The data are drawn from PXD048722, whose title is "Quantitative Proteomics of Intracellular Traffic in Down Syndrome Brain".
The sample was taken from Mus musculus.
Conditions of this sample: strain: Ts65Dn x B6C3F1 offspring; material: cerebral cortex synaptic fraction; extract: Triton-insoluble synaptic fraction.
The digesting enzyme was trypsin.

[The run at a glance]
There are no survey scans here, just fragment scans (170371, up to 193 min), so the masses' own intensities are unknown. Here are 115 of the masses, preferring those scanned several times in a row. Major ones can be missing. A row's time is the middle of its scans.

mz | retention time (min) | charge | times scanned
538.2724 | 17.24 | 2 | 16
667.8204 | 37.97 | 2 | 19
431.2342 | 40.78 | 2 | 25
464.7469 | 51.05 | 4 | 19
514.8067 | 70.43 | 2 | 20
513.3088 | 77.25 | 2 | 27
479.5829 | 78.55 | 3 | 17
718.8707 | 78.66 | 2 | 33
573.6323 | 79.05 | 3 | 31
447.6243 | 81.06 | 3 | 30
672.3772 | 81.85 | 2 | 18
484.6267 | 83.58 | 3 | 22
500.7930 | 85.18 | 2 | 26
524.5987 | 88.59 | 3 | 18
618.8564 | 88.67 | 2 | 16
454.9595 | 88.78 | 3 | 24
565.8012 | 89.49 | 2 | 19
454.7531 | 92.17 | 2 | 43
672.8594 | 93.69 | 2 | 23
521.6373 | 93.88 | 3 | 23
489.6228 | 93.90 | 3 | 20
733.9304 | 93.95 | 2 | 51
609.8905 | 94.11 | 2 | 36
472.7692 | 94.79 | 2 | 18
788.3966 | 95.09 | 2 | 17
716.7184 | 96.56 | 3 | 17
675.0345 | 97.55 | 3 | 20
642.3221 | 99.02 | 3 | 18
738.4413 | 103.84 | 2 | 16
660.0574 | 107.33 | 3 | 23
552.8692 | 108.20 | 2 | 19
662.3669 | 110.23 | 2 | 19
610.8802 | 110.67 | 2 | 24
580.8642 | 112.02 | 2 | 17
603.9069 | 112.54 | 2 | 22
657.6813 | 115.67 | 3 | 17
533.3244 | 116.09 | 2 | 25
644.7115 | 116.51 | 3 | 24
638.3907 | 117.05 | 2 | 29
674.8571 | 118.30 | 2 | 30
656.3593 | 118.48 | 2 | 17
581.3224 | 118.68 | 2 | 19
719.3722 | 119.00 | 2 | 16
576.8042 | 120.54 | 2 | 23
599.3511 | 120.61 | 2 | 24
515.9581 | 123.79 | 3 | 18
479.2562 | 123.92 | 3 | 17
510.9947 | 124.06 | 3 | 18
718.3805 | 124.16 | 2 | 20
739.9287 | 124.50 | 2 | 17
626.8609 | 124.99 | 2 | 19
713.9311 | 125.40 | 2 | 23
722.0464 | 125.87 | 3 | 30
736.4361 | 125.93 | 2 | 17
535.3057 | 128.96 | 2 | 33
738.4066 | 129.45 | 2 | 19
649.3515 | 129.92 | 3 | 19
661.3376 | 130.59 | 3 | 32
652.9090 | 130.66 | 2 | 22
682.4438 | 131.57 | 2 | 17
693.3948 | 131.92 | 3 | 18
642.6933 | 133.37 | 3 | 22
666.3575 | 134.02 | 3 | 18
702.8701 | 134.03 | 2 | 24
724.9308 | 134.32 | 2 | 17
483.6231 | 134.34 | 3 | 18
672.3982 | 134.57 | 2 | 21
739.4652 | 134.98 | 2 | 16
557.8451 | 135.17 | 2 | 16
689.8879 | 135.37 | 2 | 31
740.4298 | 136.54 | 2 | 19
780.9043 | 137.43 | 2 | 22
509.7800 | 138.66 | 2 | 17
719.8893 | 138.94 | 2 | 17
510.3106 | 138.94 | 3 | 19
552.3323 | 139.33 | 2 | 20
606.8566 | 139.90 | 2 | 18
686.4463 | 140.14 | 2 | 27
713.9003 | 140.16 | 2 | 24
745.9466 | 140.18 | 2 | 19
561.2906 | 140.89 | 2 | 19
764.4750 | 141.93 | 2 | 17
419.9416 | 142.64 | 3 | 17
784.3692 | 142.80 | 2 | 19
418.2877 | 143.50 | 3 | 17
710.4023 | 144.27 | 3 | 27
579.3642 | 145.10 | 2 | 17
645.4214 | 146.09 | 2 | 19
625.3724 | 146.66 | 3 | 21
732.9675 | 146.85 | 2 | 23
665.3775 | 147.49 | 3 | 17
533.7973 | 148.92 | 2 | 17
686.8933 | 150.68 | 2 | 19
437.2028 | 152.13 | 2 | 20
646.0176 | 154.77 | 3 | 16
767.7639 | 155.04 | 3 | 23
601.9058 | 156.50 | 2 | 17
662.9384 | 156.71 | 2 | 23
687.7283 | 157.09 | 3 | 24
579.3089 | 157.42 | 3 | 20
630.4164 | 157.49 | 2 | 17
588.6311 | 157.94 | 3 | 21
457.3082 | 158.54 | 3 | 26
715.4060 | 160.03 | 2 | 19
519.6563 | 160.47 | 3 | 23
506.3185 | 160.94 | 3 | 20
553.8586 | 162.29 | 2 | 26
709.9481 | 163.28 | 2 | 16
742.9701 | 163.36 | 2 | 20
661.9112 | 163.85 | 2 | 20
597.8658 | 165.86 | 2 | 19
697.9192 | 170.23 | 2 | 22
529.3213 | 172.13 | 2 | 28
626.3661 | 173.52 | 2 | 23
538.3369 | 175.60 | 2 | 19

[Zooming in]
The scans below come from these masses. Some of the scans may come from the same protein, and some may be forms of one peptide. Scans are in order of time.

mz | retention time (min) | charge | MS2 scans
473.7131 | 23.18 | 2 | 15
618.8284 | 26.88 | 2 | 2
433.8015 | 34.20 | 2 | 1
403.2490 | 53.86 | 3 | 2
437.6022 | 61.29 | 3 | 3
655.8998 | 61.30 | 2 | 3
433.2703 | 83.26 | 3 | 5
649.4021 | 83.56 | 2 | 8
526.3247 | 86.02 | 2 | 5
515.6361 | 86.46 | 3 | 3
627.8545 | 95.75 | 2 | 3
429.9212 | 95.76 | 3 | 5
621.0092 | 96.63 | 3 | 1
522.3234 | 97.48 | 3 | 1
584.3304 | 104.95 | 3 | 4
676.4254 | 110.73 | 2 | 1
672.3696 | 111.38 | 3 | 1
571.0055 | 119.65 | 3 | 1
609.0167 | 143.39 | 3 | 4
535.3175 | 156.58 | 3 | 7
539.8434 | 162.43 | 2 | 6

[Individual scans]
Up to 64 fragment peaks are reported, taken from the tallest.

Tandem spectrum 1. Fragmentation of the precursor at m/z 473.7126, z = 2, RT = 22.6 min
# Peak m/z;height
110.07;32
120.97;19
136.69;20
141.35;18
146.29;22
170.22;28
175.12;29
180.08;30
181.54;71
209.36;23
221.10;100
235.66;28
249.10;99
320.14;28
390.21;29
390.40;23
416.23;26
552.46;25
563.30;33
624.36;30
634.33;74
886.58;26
Matched peaks: no ion series assigned
Best candidate: no peptide assigned

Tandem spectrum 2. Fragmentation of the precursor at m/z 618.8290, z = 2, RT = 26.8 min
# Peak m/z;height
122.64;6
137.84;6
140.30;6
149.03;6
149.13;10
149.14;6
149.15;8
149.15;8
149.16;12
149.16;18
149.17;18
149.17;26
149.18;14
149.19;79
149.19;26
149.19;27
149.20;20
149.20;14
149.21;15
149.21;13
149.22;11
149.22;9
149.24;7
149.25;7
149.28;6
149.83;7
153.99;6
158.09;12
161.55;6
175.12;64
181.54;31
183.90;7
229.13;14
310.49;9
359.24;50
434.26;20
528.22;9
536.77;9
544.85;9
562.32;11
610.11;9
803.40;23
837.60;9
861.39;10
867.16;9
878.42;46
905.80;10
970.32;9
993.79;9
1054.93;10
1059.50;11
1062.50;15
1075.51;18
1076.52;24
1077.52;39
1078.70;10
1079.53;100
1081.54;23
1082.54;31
Matched peaks: no ion series assigned
Best candidate: no confident match

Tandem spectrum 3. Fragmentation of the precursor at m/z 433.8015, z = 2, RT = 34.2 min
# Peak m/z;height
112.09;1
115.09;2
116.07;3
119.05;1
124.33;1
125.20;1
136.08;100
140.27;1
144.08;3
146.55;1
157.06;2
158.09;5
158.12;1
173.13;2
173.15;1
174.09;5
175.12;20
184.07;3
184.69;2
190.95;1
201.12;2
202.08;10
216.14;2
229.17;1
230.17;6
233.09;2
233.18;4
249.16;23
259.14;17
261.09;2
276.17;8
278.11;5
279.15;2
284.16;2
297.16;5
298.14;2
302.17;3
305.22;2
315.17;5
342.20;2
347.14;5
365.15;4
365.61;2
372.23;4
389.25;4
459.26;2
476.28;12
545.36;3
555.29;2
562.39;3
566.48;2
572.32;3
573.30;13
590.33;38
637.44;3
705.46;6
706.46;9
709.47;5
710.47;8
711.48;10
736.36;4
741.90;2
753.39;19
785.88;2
Matched peaks: no ion series assigned
Best candidate: unknown

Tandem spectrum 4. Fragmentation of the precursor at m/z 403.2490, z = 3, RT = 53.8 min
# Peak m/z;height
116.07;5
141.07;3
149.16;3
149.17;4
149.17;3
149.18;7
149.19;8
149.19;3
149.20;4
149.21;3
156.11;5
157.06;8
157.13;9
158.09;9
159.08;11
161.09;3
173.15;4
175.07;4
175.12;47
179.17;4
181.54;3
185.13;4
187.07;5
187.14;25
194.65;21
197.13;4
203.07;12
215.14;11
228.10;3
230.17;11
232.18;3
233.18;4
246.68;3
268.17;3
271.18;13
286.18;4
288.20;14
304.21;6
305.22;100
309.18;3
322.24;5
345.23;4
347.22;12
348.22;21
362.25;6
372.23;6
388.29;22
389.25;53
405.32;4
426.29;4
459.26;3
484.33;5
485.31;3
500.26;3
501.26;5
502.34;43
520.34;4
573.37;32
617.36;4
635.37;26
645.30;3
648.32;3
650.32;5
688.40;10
Matched peaks: y1 175.12, y2 288.20, y3 389.25, y4 502.34, y5 573.37, y6 688.40, b2 520.34, b3 635.37, y1-NH3 158.09, y2-NH3 271.18, y3-NH3 372.23, y4-H2O 484.33, y4-NH3 485.31, b3-H2O 617.36, b3-H2O 2+ 309.18, a1 405.32, internal AL-CO 157.13, internal DA-CO 159.08, internal SD-CO 175.07, internal AL 185.13, internal DA 187.07, internal LT-CO 187.14, internal LT-H2O 197.13, internal SD 203.07, internal LT 215.14, internal ALT-H2O 268.17, internal ALT 286.18, cleaved tag 305.22
Best candidate: K[TMTpro]SDALTLR (65%) or [TMTpro]-KSDALTLR (30%)
Same sequence; the site is what is uncertain.
Protein: V-type proton ATPase subunit D (Atp6v1d, P57746)

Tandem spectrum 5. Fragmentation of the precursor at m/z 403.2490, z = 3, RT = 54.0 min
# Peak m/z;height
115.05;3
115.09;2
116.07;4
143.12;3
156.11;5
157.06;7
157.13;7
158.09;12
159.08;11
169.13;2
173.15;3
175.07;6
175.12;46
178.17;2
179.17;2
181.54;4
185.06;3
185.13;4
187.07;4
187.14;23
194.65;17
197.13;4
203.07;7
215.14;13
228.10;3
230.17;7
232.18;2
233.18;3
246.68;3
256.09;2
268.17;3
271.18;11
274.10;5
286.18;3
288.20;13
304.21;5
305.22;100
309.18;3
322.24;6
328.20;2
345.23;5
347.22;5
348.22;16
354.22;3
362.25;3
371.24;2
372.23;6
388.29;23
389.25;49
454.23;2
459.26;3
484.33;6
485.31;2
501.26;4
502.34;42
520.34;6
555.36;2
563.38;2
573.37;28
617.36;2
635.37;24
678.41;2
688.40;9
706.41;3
Matched peaks: y1 175.12, y2 288.20, y3 389.25, y4 502.34, y5 573.37, y6 688.40, b2 520.34, b3 635.37, b4 706.41, y1-NH3 158.09, y2-NH3 271.18, y3-H2O 371.24, y3-NH3 372.23, y4-H2O 484.33, y4-NH3 485.31, y5-H2O 555.36, b3-H2O 617.36, b3-H2O 2+ 309.18, a4 678.41, internal AL-CO 157.13, internal DA-CO 159.08, internal SD-CO 175.07, internal SD-H2O 185.06, internal AL 185.13, internal DA 187.07, internal LT-CO 187.14, internal LT-H2O 197.13, internal SD 203.07, internal LT 215.14, internal SDA-H2O 256.09, internal ALT-H2O 268.17, internal SDA 274.10, internal ALT 286.18, cleaved tag 305.22
Best candidate: K[TMTpro]SDALTLR (65%) or [TMTpro]-KSDALTLR (30%)
Same sequence; the site is what is uncertain.
Protein: V-type proton ATPase subunit D (Atp6v1d, P57746)

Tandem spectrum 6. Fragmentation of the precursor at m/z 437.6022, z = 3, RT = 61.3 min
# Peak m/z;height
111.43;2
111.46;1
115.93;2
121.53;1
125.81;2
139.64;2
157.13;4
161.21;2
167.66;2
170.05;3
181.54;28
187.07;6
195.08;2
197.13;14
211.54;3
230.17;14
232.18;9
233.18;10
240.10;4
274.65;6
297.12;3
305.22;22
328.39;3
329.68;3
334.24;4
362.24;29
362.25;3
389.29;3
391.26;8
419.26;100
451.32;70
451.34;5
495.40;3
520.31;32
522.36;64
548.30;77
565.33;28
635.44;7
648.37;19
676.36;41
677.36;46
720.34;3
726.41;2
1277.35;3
Matched peaks: y1 451.32, y2 522.36, y3 635.44, b1 362.24, b2 419.26, b3 548.30, b4 676.36, a1 334.24, a2 391.26, a3 520.31, a4 648.37, internal GE 187.07, cleaved tag 305.22
Best candidate: [TMTpro]-GGEQLAK[TMTpro] (98%)
Protein: V-type proton ATPase subunit D (Atp6v1d, P57746)

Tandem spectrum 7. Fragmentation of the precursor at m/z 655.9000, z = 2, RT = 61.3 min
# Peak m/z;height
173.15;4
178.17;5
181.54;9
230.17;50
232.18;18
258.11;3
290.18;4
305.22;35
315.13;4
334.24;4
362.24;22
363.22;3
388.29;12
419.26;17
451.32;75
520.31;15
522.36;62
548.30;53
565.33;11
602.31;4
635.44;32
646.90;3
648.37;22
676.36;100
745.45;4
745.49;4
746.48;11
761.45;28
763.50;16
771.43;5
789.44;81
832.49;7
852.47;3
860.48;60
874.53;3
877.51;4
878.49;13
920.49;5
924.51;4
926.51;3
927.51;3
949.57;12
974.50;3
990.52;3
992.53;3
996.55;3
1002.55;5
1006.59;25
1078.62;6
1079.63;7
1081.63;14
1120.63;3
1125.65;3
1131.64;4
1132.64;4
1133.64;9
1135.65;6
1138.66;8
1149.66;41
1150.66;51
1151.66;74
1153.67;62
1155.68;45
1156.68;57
Same neutral mass as scan 6, at another charge and at about the same time. Shared peaks include that scan's b1, b2, b3, b4, y1, y2 and y3.
Matched peaks: y1 451.32, y2 522.36, y3 635.44, y4 763.50, y6 949.57, b1 362.24, b2 419.26, b3 548.30, b4 676.36, b5 789.44, b6 860.48, y4-H2O 745.49, y4-NH3 746.48, y5-H2O 874.53, b5-H2O 771.43, a1 334.24, a3 520.31, a4 648.37, a5 761.45, a6 832.49, parent-H2O 2+ 646.90, internal EQ 258.11, internal GEQ 315.13, cleaved tag 305.22
Best candidate: [TMTpro]-GGEQLAK[TMTpro] (99%)
Protein: V-type proton ATPase subunit D (Atp6v1d, P57746)

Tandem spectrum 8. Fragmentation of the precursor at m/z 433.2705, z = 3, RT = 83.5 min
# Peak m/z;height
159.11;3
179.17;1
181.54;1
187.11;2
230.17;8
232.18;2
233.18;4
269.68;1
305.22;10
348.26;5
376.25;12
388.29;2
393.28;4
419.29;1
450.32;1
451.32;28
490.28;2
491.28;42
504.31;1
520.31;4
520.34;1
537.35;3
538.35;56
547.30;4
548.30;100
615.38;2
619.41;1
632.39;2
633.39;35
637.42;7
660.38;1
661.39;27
Matched peaks: y1 451.32, y2 538.35, y2 2+ 269.68, y3 637.42, b1 376.25, b2 491.28, b3 548.30, b4 661.39, y2-H2O 520.34, y3-H2O 619.41, a1 348.26, a3 520.31, a4 633.39, internal VS-CO 159.11, internal VS 187.11, cleaved tag 305.22
Best candidate: [TMTpro]-ADGIVSK[TMTpro] (99%)
Protein: Small ribosomal subunit protein eS21 (Rps21, Q9CQR2)

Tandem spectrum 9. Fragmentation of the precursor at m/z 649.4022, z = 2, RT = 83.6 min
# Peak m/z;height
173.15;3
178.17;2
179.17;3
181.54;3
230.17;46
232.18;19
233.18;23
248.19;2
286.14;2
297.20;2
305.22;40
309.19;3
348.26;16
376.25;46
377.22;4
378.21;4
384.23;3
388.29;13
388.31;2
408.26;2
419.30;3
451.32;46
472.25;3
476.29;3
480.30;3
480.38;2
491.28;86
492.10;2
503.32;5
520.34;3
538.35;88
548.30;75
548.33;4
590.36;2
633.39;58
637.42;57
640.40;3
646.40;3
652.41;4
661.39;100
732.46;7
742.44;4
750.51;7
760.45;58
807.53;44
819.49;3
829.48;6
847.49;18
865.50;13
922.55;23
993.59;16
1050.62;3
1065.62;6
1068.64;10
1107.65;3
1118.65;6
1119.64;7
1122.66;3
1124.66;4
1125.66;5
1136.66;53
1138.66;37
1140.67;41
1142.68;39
Same neutral mass as scan 8, at another charge and at about the same time. Recurring here: that scan's b1, b2, b3, b4, y1, y2 and y3.
Matched peaks: y1 451.32, y2 538.35, y3 637.42, y4 750.51, y5 807.53, y6 922.55, b1 376.25, b2 491.28, b3 548.30, b4 661.39, b5 760.45, b6 847.49, y2-H2O 520.34, b5-H2O 742.44, b6-H2O 829.48, a1 348.26, a4 633.39, a5 732.46, a6 819.49, parent-H2O 2+ 640.40, internal DGI 286.14, cleaved tag 305.22
Best candidate: [TMTpro]-ADGIVSK[TMTpro] (99%)
Protein: Small ribosomal subunit protein eS21 (Rps21, Q9CQR2)

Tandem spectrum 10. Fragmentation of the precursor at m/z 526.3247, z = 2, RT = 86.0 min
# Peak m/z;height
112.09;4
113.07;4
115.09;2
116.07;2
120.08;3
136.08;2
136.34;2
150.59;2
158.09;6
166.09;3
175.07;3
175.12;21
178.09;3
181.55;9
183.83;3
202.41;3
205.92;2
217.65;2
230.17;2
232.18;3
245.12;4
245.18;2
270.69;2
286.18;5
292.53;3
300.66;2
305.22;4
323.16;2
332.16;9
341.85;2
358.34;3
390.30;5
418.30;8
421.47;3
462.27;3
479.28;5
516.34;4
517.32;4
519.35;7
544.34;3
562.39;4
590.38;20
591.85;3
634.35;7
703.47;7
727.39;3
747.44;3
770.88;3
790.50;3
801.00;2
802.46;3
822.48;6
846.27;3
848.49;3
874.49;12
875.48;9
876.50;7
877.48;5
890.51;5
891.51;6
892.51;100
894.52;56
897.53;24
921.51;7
Matched peaks: y1 175.12, y4 462.27, y6 634.35, b1 418.30, b2 519.35, b3 590.38, b4 703.47, b5 790.50, y1-NH3 158.09, y2-NH3 245.12, y3-NH3 332.16, a1 390.30, a3 562.39, parent-H2O 2+ 517.32, internal TAL 286.18, imm. R-NH3 112.09, cleaved tag 305.22
Best candidate: [TMTpro]-LTALSSR (95%)
Protein: Liprin-alpha-2 (Ppfia2, Q8BSS9)

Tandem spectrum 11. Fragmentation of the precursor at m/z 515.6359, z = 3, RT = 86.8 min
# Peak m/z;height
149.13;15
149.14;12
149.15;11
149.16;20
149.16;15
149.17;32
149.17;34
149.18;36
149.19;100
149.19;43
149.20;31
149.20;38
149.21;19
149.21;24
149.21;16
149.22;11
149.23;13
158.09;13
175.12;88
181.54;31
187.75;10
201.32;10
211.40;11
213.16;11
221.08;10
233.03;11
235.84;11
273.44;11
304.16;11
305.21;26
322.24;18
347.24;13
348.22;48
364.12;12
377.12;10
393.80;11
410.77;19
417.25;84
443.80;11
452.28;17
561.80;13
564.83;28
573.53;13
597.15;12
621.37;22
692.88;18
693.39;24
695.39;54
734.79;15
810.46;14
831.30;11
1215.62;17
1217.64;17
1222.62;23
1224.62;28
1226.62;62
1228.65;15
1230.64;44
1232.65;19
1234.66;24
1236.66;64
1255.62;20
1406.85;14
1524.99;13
Matched peaks: y1 175.12, y2 304.16, y3 417.25, b1 452.28, b4 2+ 564.83, b5 2+ 621.37, y1-NH3 158.09, cleaved tag 305.21
Best candidate: [TMTpro]-FEK[TMTpro]DLER (90%)
Protein: V-type proton ATPase subunit D (Atp6v1d, P57746)

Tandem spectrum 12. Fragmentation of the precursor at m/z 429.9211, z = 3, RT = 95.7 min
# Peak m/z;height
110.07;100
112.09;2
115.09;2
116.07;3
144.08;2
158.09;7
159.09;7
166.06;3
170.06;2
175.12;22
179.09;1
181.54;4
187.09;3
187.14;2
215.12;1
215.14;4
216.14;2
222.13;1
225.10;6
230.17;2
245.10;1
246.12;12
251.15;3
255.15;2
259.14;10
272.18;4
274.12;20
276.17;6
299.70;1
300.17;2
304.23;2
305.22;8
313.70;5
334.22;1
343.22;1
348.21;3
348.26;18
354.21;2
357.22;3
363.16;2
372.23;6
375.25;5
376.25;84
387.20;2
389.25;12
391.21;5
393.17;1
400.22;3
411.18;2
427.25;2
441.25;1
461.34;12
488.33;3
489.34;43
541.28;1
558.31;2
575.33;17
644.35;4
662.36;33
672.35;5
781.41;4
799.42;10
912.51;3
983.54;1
Matched peaks: y1 175.12, y2 276.17, y3 389.25, y4 575.33, y5 662.36, y6 799.42, y6 2+ 400.22, y7 912.51, b1 376.25, b2 489.34, b3 2+ 313.70, b4 2+ 357.22, y1-NH3 158.09, y2-NH3 259.14, y3-NH3 372.23, y4-NH3 558.31, y5-H2O 644.35, y6-H2O 781.41, y6-H2O 2+ 391.21, b4-H2O 2+ 348.21, b5-H2O 2+ 441.25, a1 348.26, a2 461.34, internal LT-CO 187.14, internal LT 215.14, internal HS 225.10, internal SW-CO 246.12, internal IH 251.15, internal WL-CO 272.18, internal SW 274.12, internal WL 300.17, internal SWL 387.20, internal HSW-H2O 393.17, internal HSW 411.18, imm. H 110.07, imm. R-NH3 112.09, imm. W 159.09, cleaved tag 305.22
Best candidate: [TMTpro]-AIHSWLTR (99%)
Protein: Proteasome subunit beta type-4 (Psmb4, P99026)

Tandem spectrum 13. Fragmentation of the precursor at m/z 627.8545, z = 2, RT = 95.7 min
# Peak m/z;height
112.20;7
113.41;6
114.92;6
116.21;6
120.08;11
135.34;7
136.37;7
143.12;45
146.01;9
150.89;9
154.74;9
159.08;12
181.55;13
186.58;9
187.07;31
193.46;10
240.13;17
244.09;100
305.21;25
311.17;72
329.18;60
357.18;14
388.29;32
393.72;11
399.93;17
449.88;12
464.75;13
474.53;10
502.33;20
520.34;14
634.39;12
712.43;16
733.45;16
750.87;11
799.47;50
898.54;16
Matched peaks: y3 712.43, y4 799.47, y5 898.54, b2 187.07, b3 244.09, b4 357.18, a2 159.08, a4 329.18, internal SK[TMTpro]N 634.39, internal VSK[TMTpro]N 733.45, imm. F 120.08, cleaved tag 305.21
Best candidate: ADGIVSK[TMTpro]NF (99%)
Protein: Small ribosomal subunit protein eS21 (Rps21, Q9CQR2)

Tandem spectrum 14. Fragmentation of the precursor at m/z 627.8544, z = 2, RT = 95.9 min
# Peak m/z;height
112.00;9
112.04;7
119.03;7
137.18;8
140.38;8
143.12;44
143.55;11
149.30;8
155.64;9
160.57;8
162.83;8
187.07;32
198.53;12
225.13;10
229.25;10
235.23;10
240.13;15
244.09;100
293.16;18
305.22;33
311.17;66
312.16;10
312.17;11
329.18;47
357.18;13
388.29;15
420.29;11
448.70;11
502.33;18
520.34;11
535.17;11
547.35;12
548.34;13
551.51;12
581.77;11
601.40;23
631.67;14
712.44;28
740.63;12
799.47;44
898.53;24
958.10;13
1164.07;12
The same precursor as scan 13 and at about the same time. The peaks in common include that scan's b2, b3, b4, y3, y4 and y5.
Matched peaks: y3 712.44, y4 799.47, y5 898.53, b2 187.07, b3 244.09, b4 357.18, a4 329.18, cleaved tag 305.22
Best candidate: ADGIVSK[TMTpro]NF (99%)
Protein: Small ribosomal subunit protein eS21 (Rps21, Q9CQR2)

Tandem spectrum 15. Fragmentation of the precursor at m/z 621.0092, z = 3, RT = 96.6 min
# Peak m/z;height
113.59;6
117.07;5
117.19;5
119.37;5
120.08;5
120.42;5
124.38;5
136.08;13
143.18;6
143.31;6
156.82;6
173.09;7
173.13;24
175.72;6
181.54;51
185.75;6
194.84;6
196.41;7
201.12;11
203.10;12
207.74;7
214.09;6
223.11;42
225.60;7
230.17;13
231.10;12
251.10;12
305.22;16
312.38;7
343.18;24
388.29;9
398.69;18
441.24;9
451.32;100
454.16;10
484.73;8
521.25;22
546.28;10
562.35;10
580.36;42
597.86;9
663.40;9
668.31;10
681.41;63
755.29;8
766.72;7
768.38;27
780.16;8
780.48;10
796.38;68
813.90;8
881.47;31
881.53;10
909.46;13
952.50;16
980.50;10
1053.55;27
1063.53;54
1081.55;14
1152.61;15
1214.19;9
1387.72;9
Matched peaks: y1 451.32, y2 580.36, y3 681.41, y4 780.48, y5 881.53, b2 251.10, b4 521.25, b5 668.31, b6 796.38, b6 2+ 398.69, b7 909.46, b8 980.50, b9 1081.55, y2-H2O 562.35, y3-H2O 663.40, b9-H2O 1063.53, a2 223.11, a6 768.38, a7 881.47, a8 952.50, a9 1053.55, internal AT 173.09, internal TV-CO 173.13, internal TV 201.12, internal TE-CO 203.10, internal TE 231.10, internal NRFQ 546.28, imm. F 120.08, imm. Y 136.08, cleaved tag 305.22
Best candidate: SYNRFQIATVTEK[TMTpro] (99%)
Protein: Proteasome subunit beta type-4 (Psmb4, P99026)

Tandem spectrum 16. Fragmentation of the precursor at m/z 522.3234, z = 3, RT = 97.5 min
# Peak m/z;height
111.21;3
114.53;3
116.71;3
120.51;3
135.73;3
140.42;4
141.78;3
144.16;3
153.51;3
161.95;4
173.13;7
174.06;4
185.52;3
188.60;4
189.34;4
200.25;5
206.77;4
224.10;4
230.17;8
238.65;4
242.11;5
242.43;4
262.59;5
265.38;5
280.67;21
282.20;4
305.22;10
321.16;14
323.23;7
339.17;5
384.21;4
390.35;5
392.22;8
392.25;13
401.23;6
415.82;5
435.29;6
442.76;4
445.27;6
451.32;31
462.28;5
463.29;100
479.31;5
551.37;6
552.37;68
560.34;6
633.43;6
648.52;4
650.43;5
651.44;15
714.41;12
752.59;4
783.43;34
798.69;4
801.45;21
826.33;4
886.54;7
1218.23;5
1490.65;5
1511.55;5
Matched peaks: y1 451.32, y2 552.37, y3 651.44, b1 392.25, b2 463.29, b3 560.34, b5 714.41, b6 801.45, y3-H2O 633.43, b2-H2O 445.27, b6-H2O 783.43, a2 435.29, internal PGS-H2O 224.10, internal PGS 242.11, internal PPGS 339.17, cleaved tag 305.22
Best candidate: [TMTpro]-SAPPGSLVTK[TMTpro] (99%)
Protein: Protocadherin gamma-C5 (Pcdhgc5, Q91XW9)

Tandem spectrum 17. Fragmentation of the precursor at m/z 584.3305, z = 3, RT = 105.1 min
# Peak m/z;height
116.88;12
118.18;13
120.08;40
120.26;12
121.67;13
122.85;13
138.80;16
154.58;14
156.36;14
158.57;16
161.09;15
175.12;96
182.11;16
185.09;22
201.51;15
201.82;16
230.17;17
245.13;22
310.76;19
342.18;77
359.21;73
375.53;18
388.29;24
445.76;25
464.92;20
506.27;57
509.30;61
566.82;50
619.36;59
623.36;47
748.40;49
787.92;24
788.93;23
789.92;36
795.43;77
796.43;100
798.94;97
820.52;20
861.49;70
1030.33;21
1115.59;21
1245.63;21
Matched peaks: y1 175.12, y3 359.21, y4 506.27, y5 619.36, y6 748.40, y7 861.49, y8 2+ 509.30, b5 2+ 445.76, b7 2+ 566.82, b8 2+ 623.36, b11 2+ 788.93, y2-NH3 245.13, y3-NH3 342.18, internal PS 185.09, imm. F 120.08
Best candidate: [Acetyl]-SGK[TMTpro]DRIEIFPSR (99%)
Protein: V-type proton ATPase subunit D (Atp6v1d, P57746)

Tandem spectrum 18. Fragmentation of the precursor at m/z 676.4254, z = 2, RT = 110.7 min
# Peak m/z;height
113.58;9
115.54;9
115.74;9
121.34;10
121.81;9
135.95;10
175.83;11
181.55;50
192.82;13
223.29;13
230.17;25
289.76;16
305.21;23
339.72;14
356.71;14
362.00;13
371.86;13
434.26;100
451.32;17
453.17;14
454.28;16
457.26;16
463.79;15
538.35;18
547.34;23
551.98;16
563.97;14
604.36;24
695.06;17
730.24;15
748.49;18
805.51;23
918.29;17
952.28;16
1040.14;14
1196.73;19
Matched peaks: y1 451.32, y2 538.35, y4 748.49, y5 805.51, b1 434.26, b2 547.34, b3 604.36, cleaved tag 305.21
Best candidate: [TMTpro]-EIGPLSK[TMTpro] (95%)
Protein: Ephrin type-A receptor 7 (Epha7, Q61772)

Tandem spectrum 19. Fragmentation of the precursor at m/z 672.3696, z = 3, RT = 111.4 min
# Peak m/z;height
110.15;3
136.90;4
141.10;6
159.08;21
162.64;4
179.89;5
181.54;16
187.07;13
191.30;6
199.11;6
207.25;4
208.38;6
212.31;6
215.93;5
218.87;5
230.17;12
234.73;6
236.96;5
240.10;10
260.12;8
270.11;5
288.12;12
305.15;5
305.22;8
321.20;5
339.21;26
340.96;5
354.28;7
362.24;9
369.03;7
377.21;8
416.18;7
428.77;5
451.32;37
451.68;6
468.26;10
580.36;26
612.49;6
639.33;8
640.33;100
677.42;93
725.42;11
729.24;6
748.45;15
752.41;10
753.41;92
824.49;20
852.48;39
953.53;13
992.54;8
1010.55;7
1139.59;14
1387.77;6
Matched peaks: y1 451.32, y2 580.36, y3 677.42, y3 2+ 339.21, y4 748.45, b1 362.24, b3 640.33, b4 753.41, b5 852.48, b6 953.53, b7 1010.55, b8 1139.59, b7-H2O 992.54, a4 725.42, a5 824.49, internal TG 159.08, internal GE 187.07, internal TGE-H2O 270.11, internal TGE 288.12, internal TGEQ 416.18, cleaved tag 305.22
Best candidate: [TMTpro]-GYDLVTGEQAPEK[TMTpro] (99%)
Protein: Astrotactin-2 (Astn2, Q80Z10)

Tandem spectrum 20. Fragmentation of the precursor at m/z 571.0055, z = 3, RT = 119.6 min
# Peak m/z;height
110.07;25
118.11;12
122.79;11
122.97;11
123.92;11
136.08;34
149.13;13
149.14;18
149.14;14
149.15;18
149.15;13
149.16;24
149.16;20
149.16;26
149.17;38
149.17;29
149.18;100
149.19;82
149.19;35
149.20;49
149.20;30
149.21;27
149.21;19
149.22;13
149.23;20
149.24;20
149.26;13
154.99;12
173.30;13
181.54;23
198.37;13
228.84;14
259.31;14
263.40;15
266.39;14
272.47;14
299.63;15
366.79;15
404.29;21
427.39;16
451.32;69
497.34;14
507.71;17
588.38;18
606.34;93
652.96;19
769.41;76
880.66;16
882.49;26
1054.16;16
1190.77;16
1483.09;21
Matched peaks: y1 451.32, y2 588.38, b1 404.29, b3 606.34, b4 769.41, b5 882.49, imm. H 110.07, imm. Y 136.08
Best candidate: [TMTpro]-VSDYILQHK[TMTpro] (85%)
Protein: Astrotactin-2 (Astn2, Q80Z10)

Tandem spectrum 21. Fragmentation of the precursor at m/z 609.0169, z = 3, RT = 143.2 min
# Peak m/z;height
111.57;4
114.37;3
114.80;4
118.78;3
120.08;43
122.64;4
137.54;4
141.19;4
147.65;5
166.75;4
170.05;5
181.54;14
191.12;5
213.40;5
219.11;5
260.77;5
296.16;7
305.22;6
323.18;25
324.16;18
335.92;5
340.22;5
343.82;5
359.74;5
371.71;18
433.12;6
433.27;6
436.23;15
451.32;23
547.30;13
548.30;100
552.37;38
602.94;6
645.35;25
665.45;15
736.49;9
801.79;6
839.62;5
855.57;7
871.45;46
Matched peaks: y1 451.32, y2 552.37, y3 665.45, y4 736.49, b2 433.27, b3 548.30, b4 645.35, b6 871.45, y4-H2O 2+ 359.74, internal FA-CO 191.12, internal FA 219.11, internal PPE 324.16, imm. F 120.08, cleaved tag 305.22
Best candidate: [TMTpro]-GADPPEFAALTK[TMTpro] (99%)
Protein: Liprin-alpha-2 (Ppfia2, Q8BSS9)

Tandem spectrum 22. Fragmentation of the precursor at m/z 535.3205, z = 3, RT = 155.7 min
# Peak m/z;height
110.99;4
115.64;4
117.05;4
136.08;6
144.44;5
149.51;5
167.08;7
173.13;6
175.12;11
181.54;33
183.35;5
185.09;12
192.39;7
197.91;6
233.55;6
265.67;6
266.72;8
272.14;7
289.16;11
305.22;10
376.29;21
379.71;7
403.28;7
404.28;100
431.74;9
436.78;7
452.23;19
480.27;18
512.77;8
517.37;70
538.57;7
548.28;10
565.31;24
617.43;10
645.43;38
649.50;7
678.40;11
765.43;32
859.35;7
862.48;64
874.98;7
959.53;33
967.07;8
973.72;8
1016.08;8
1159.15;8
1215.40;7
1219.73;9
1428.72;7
Matched peaks: y1 175.12, y3 289.16, y4 452.23, y5 565.31, y6 678.40, y7 765.43, y8 862.48, y8 2+ 431.74, y9 959.53, y9 2+ 480.27, b1 404.28, b2 517.37, b3 645.43, y3-NH3 272.14, y5-NH3 548.28, a1 376.29, a3 617.43, internal PS-H2O 167.08, internal PS 185.09, imm. Y 136.08, cleaved tag 305.22
Best candidate: [TMTpro]-VLQPPSILYGGR (99%)
Protein: Protein argonaute-2 (Ago2, Q8CJG0)

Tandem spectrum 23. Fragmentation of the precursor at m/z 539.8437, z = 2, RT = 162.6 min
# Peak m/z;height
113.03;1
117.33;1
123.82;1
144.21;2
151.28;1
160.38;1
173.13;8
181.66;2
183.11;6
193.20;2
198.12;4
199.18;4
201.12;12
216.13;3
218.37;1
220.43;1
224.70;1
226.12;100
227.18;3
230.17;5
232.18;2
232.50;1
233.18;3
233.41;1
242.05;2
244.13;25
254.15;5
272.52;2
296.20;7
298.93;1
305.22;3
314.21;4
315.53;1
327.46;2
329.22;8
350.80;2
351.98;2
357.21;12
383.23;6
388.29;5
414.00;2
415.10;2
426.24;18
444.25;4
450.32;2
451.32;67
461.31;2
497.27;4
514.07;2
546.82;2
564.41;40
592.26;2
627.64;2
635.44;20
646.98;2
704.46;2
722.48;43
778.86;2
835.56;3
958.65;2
Matched peaks: no ion series assigned
Best candidate: no reliable match

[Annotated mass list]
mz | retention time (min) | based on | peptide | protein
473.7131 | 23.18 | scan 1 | unlabelled | -
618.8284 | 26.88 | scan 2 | unlabelled | -
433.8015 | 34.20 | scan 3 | unlabelled | -
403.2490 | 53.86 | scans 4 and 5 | K[TMTpro]SDALTLR (site uncertain) | Atp6v1d
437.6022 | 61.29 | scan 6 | [TMTpro]-GGEQLAK[TMTpro] | Atp6v1d
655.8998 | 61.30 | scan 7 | [TMTpro]-GGEQLAK[TMTpro] | Atp6v1d
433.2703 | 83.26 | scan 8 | [TMTpro]-ADGIVSK[TMTpro] | Rps21
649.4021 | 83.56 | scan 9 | [TMTpro]-ADGIVSK[TMTpro] | Rps21
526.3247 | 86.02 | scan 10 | [TMTpro]-LTALSSR | Ppfia2
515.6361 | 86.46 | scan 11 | [TMTpro]-FEK[TMTpro]DLER | Atp6v1d
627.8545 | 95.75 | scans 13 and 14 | ADGIVSK[TMTpro]NF | Rps21
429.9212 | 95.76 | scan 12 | [TMTpro]-AIHSWLTR | Psmb4
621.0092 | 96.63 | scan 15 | SYNRFQIATVTEK[TMTpro] | Psmb4
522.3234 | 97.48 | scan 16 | [TMTpro]-SAPPGSLVTK[TMTpro] | Pcdhgc5
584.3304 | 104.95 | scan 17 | [Acetyl]-SGK[TMTpro]DRIEIFPSR | Atp6v1d
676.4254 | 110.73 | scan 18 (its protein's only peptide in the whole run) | [TMTpro]-EIGPLSK[TMTpro] | Epha7 (rests on one peptide)
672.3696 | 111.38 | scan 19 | [TMTpro]-GYDLVTGEQAPEK[TMTpro] | Astn2
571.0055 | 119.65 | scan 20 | [TMTpro]-VSDYILQHK[TMTpro] | Astn2
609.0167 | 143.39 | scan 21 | [TMTpro]-GADPPEFAALTK[TMTpro] | Ppfia2
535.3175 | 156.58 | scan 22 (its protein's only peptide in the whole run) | [TMTpro]-VLQPPSILYGGR | Ago2 (rests on one peptide)
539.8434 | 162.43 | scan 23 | unlabelled | -

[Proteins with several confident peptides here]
- Scans 4, 5, 6, 7, 11 and 17: 4 peptides of V-type proton ATPase subunit D (Atp6v1d, P57746). These scans cover residues 2-13, 36-43, 127-133 and 216-222 of its 247 residues.
- Scans 8, 9, 13 and 14: 2 peptides of Small ribosomal subunit protein eS21 (Rps21, Q9CQR2). These scans cover residues 75-83 of its 83 residues.
- Scans 10 and 21: 2 peptides of Liprin-alpha-2 (Ppfia2, Q8BSS9). These scans cover residues 97-108 and 291-297 of its 1257 residues.
- Scans 12 and 15: 2 peptides of Proteasome subunit beta type-4 (Psmb4, P99026). These scans cover residues 132-139 and 228-240 of its 264 residues.
- Scans 19 and 20: 2 peptides of Astrotactin-2 (Astn2, Q80Z10). These scans cover residues 582-594 and 1111-1119 of its 1352 residues.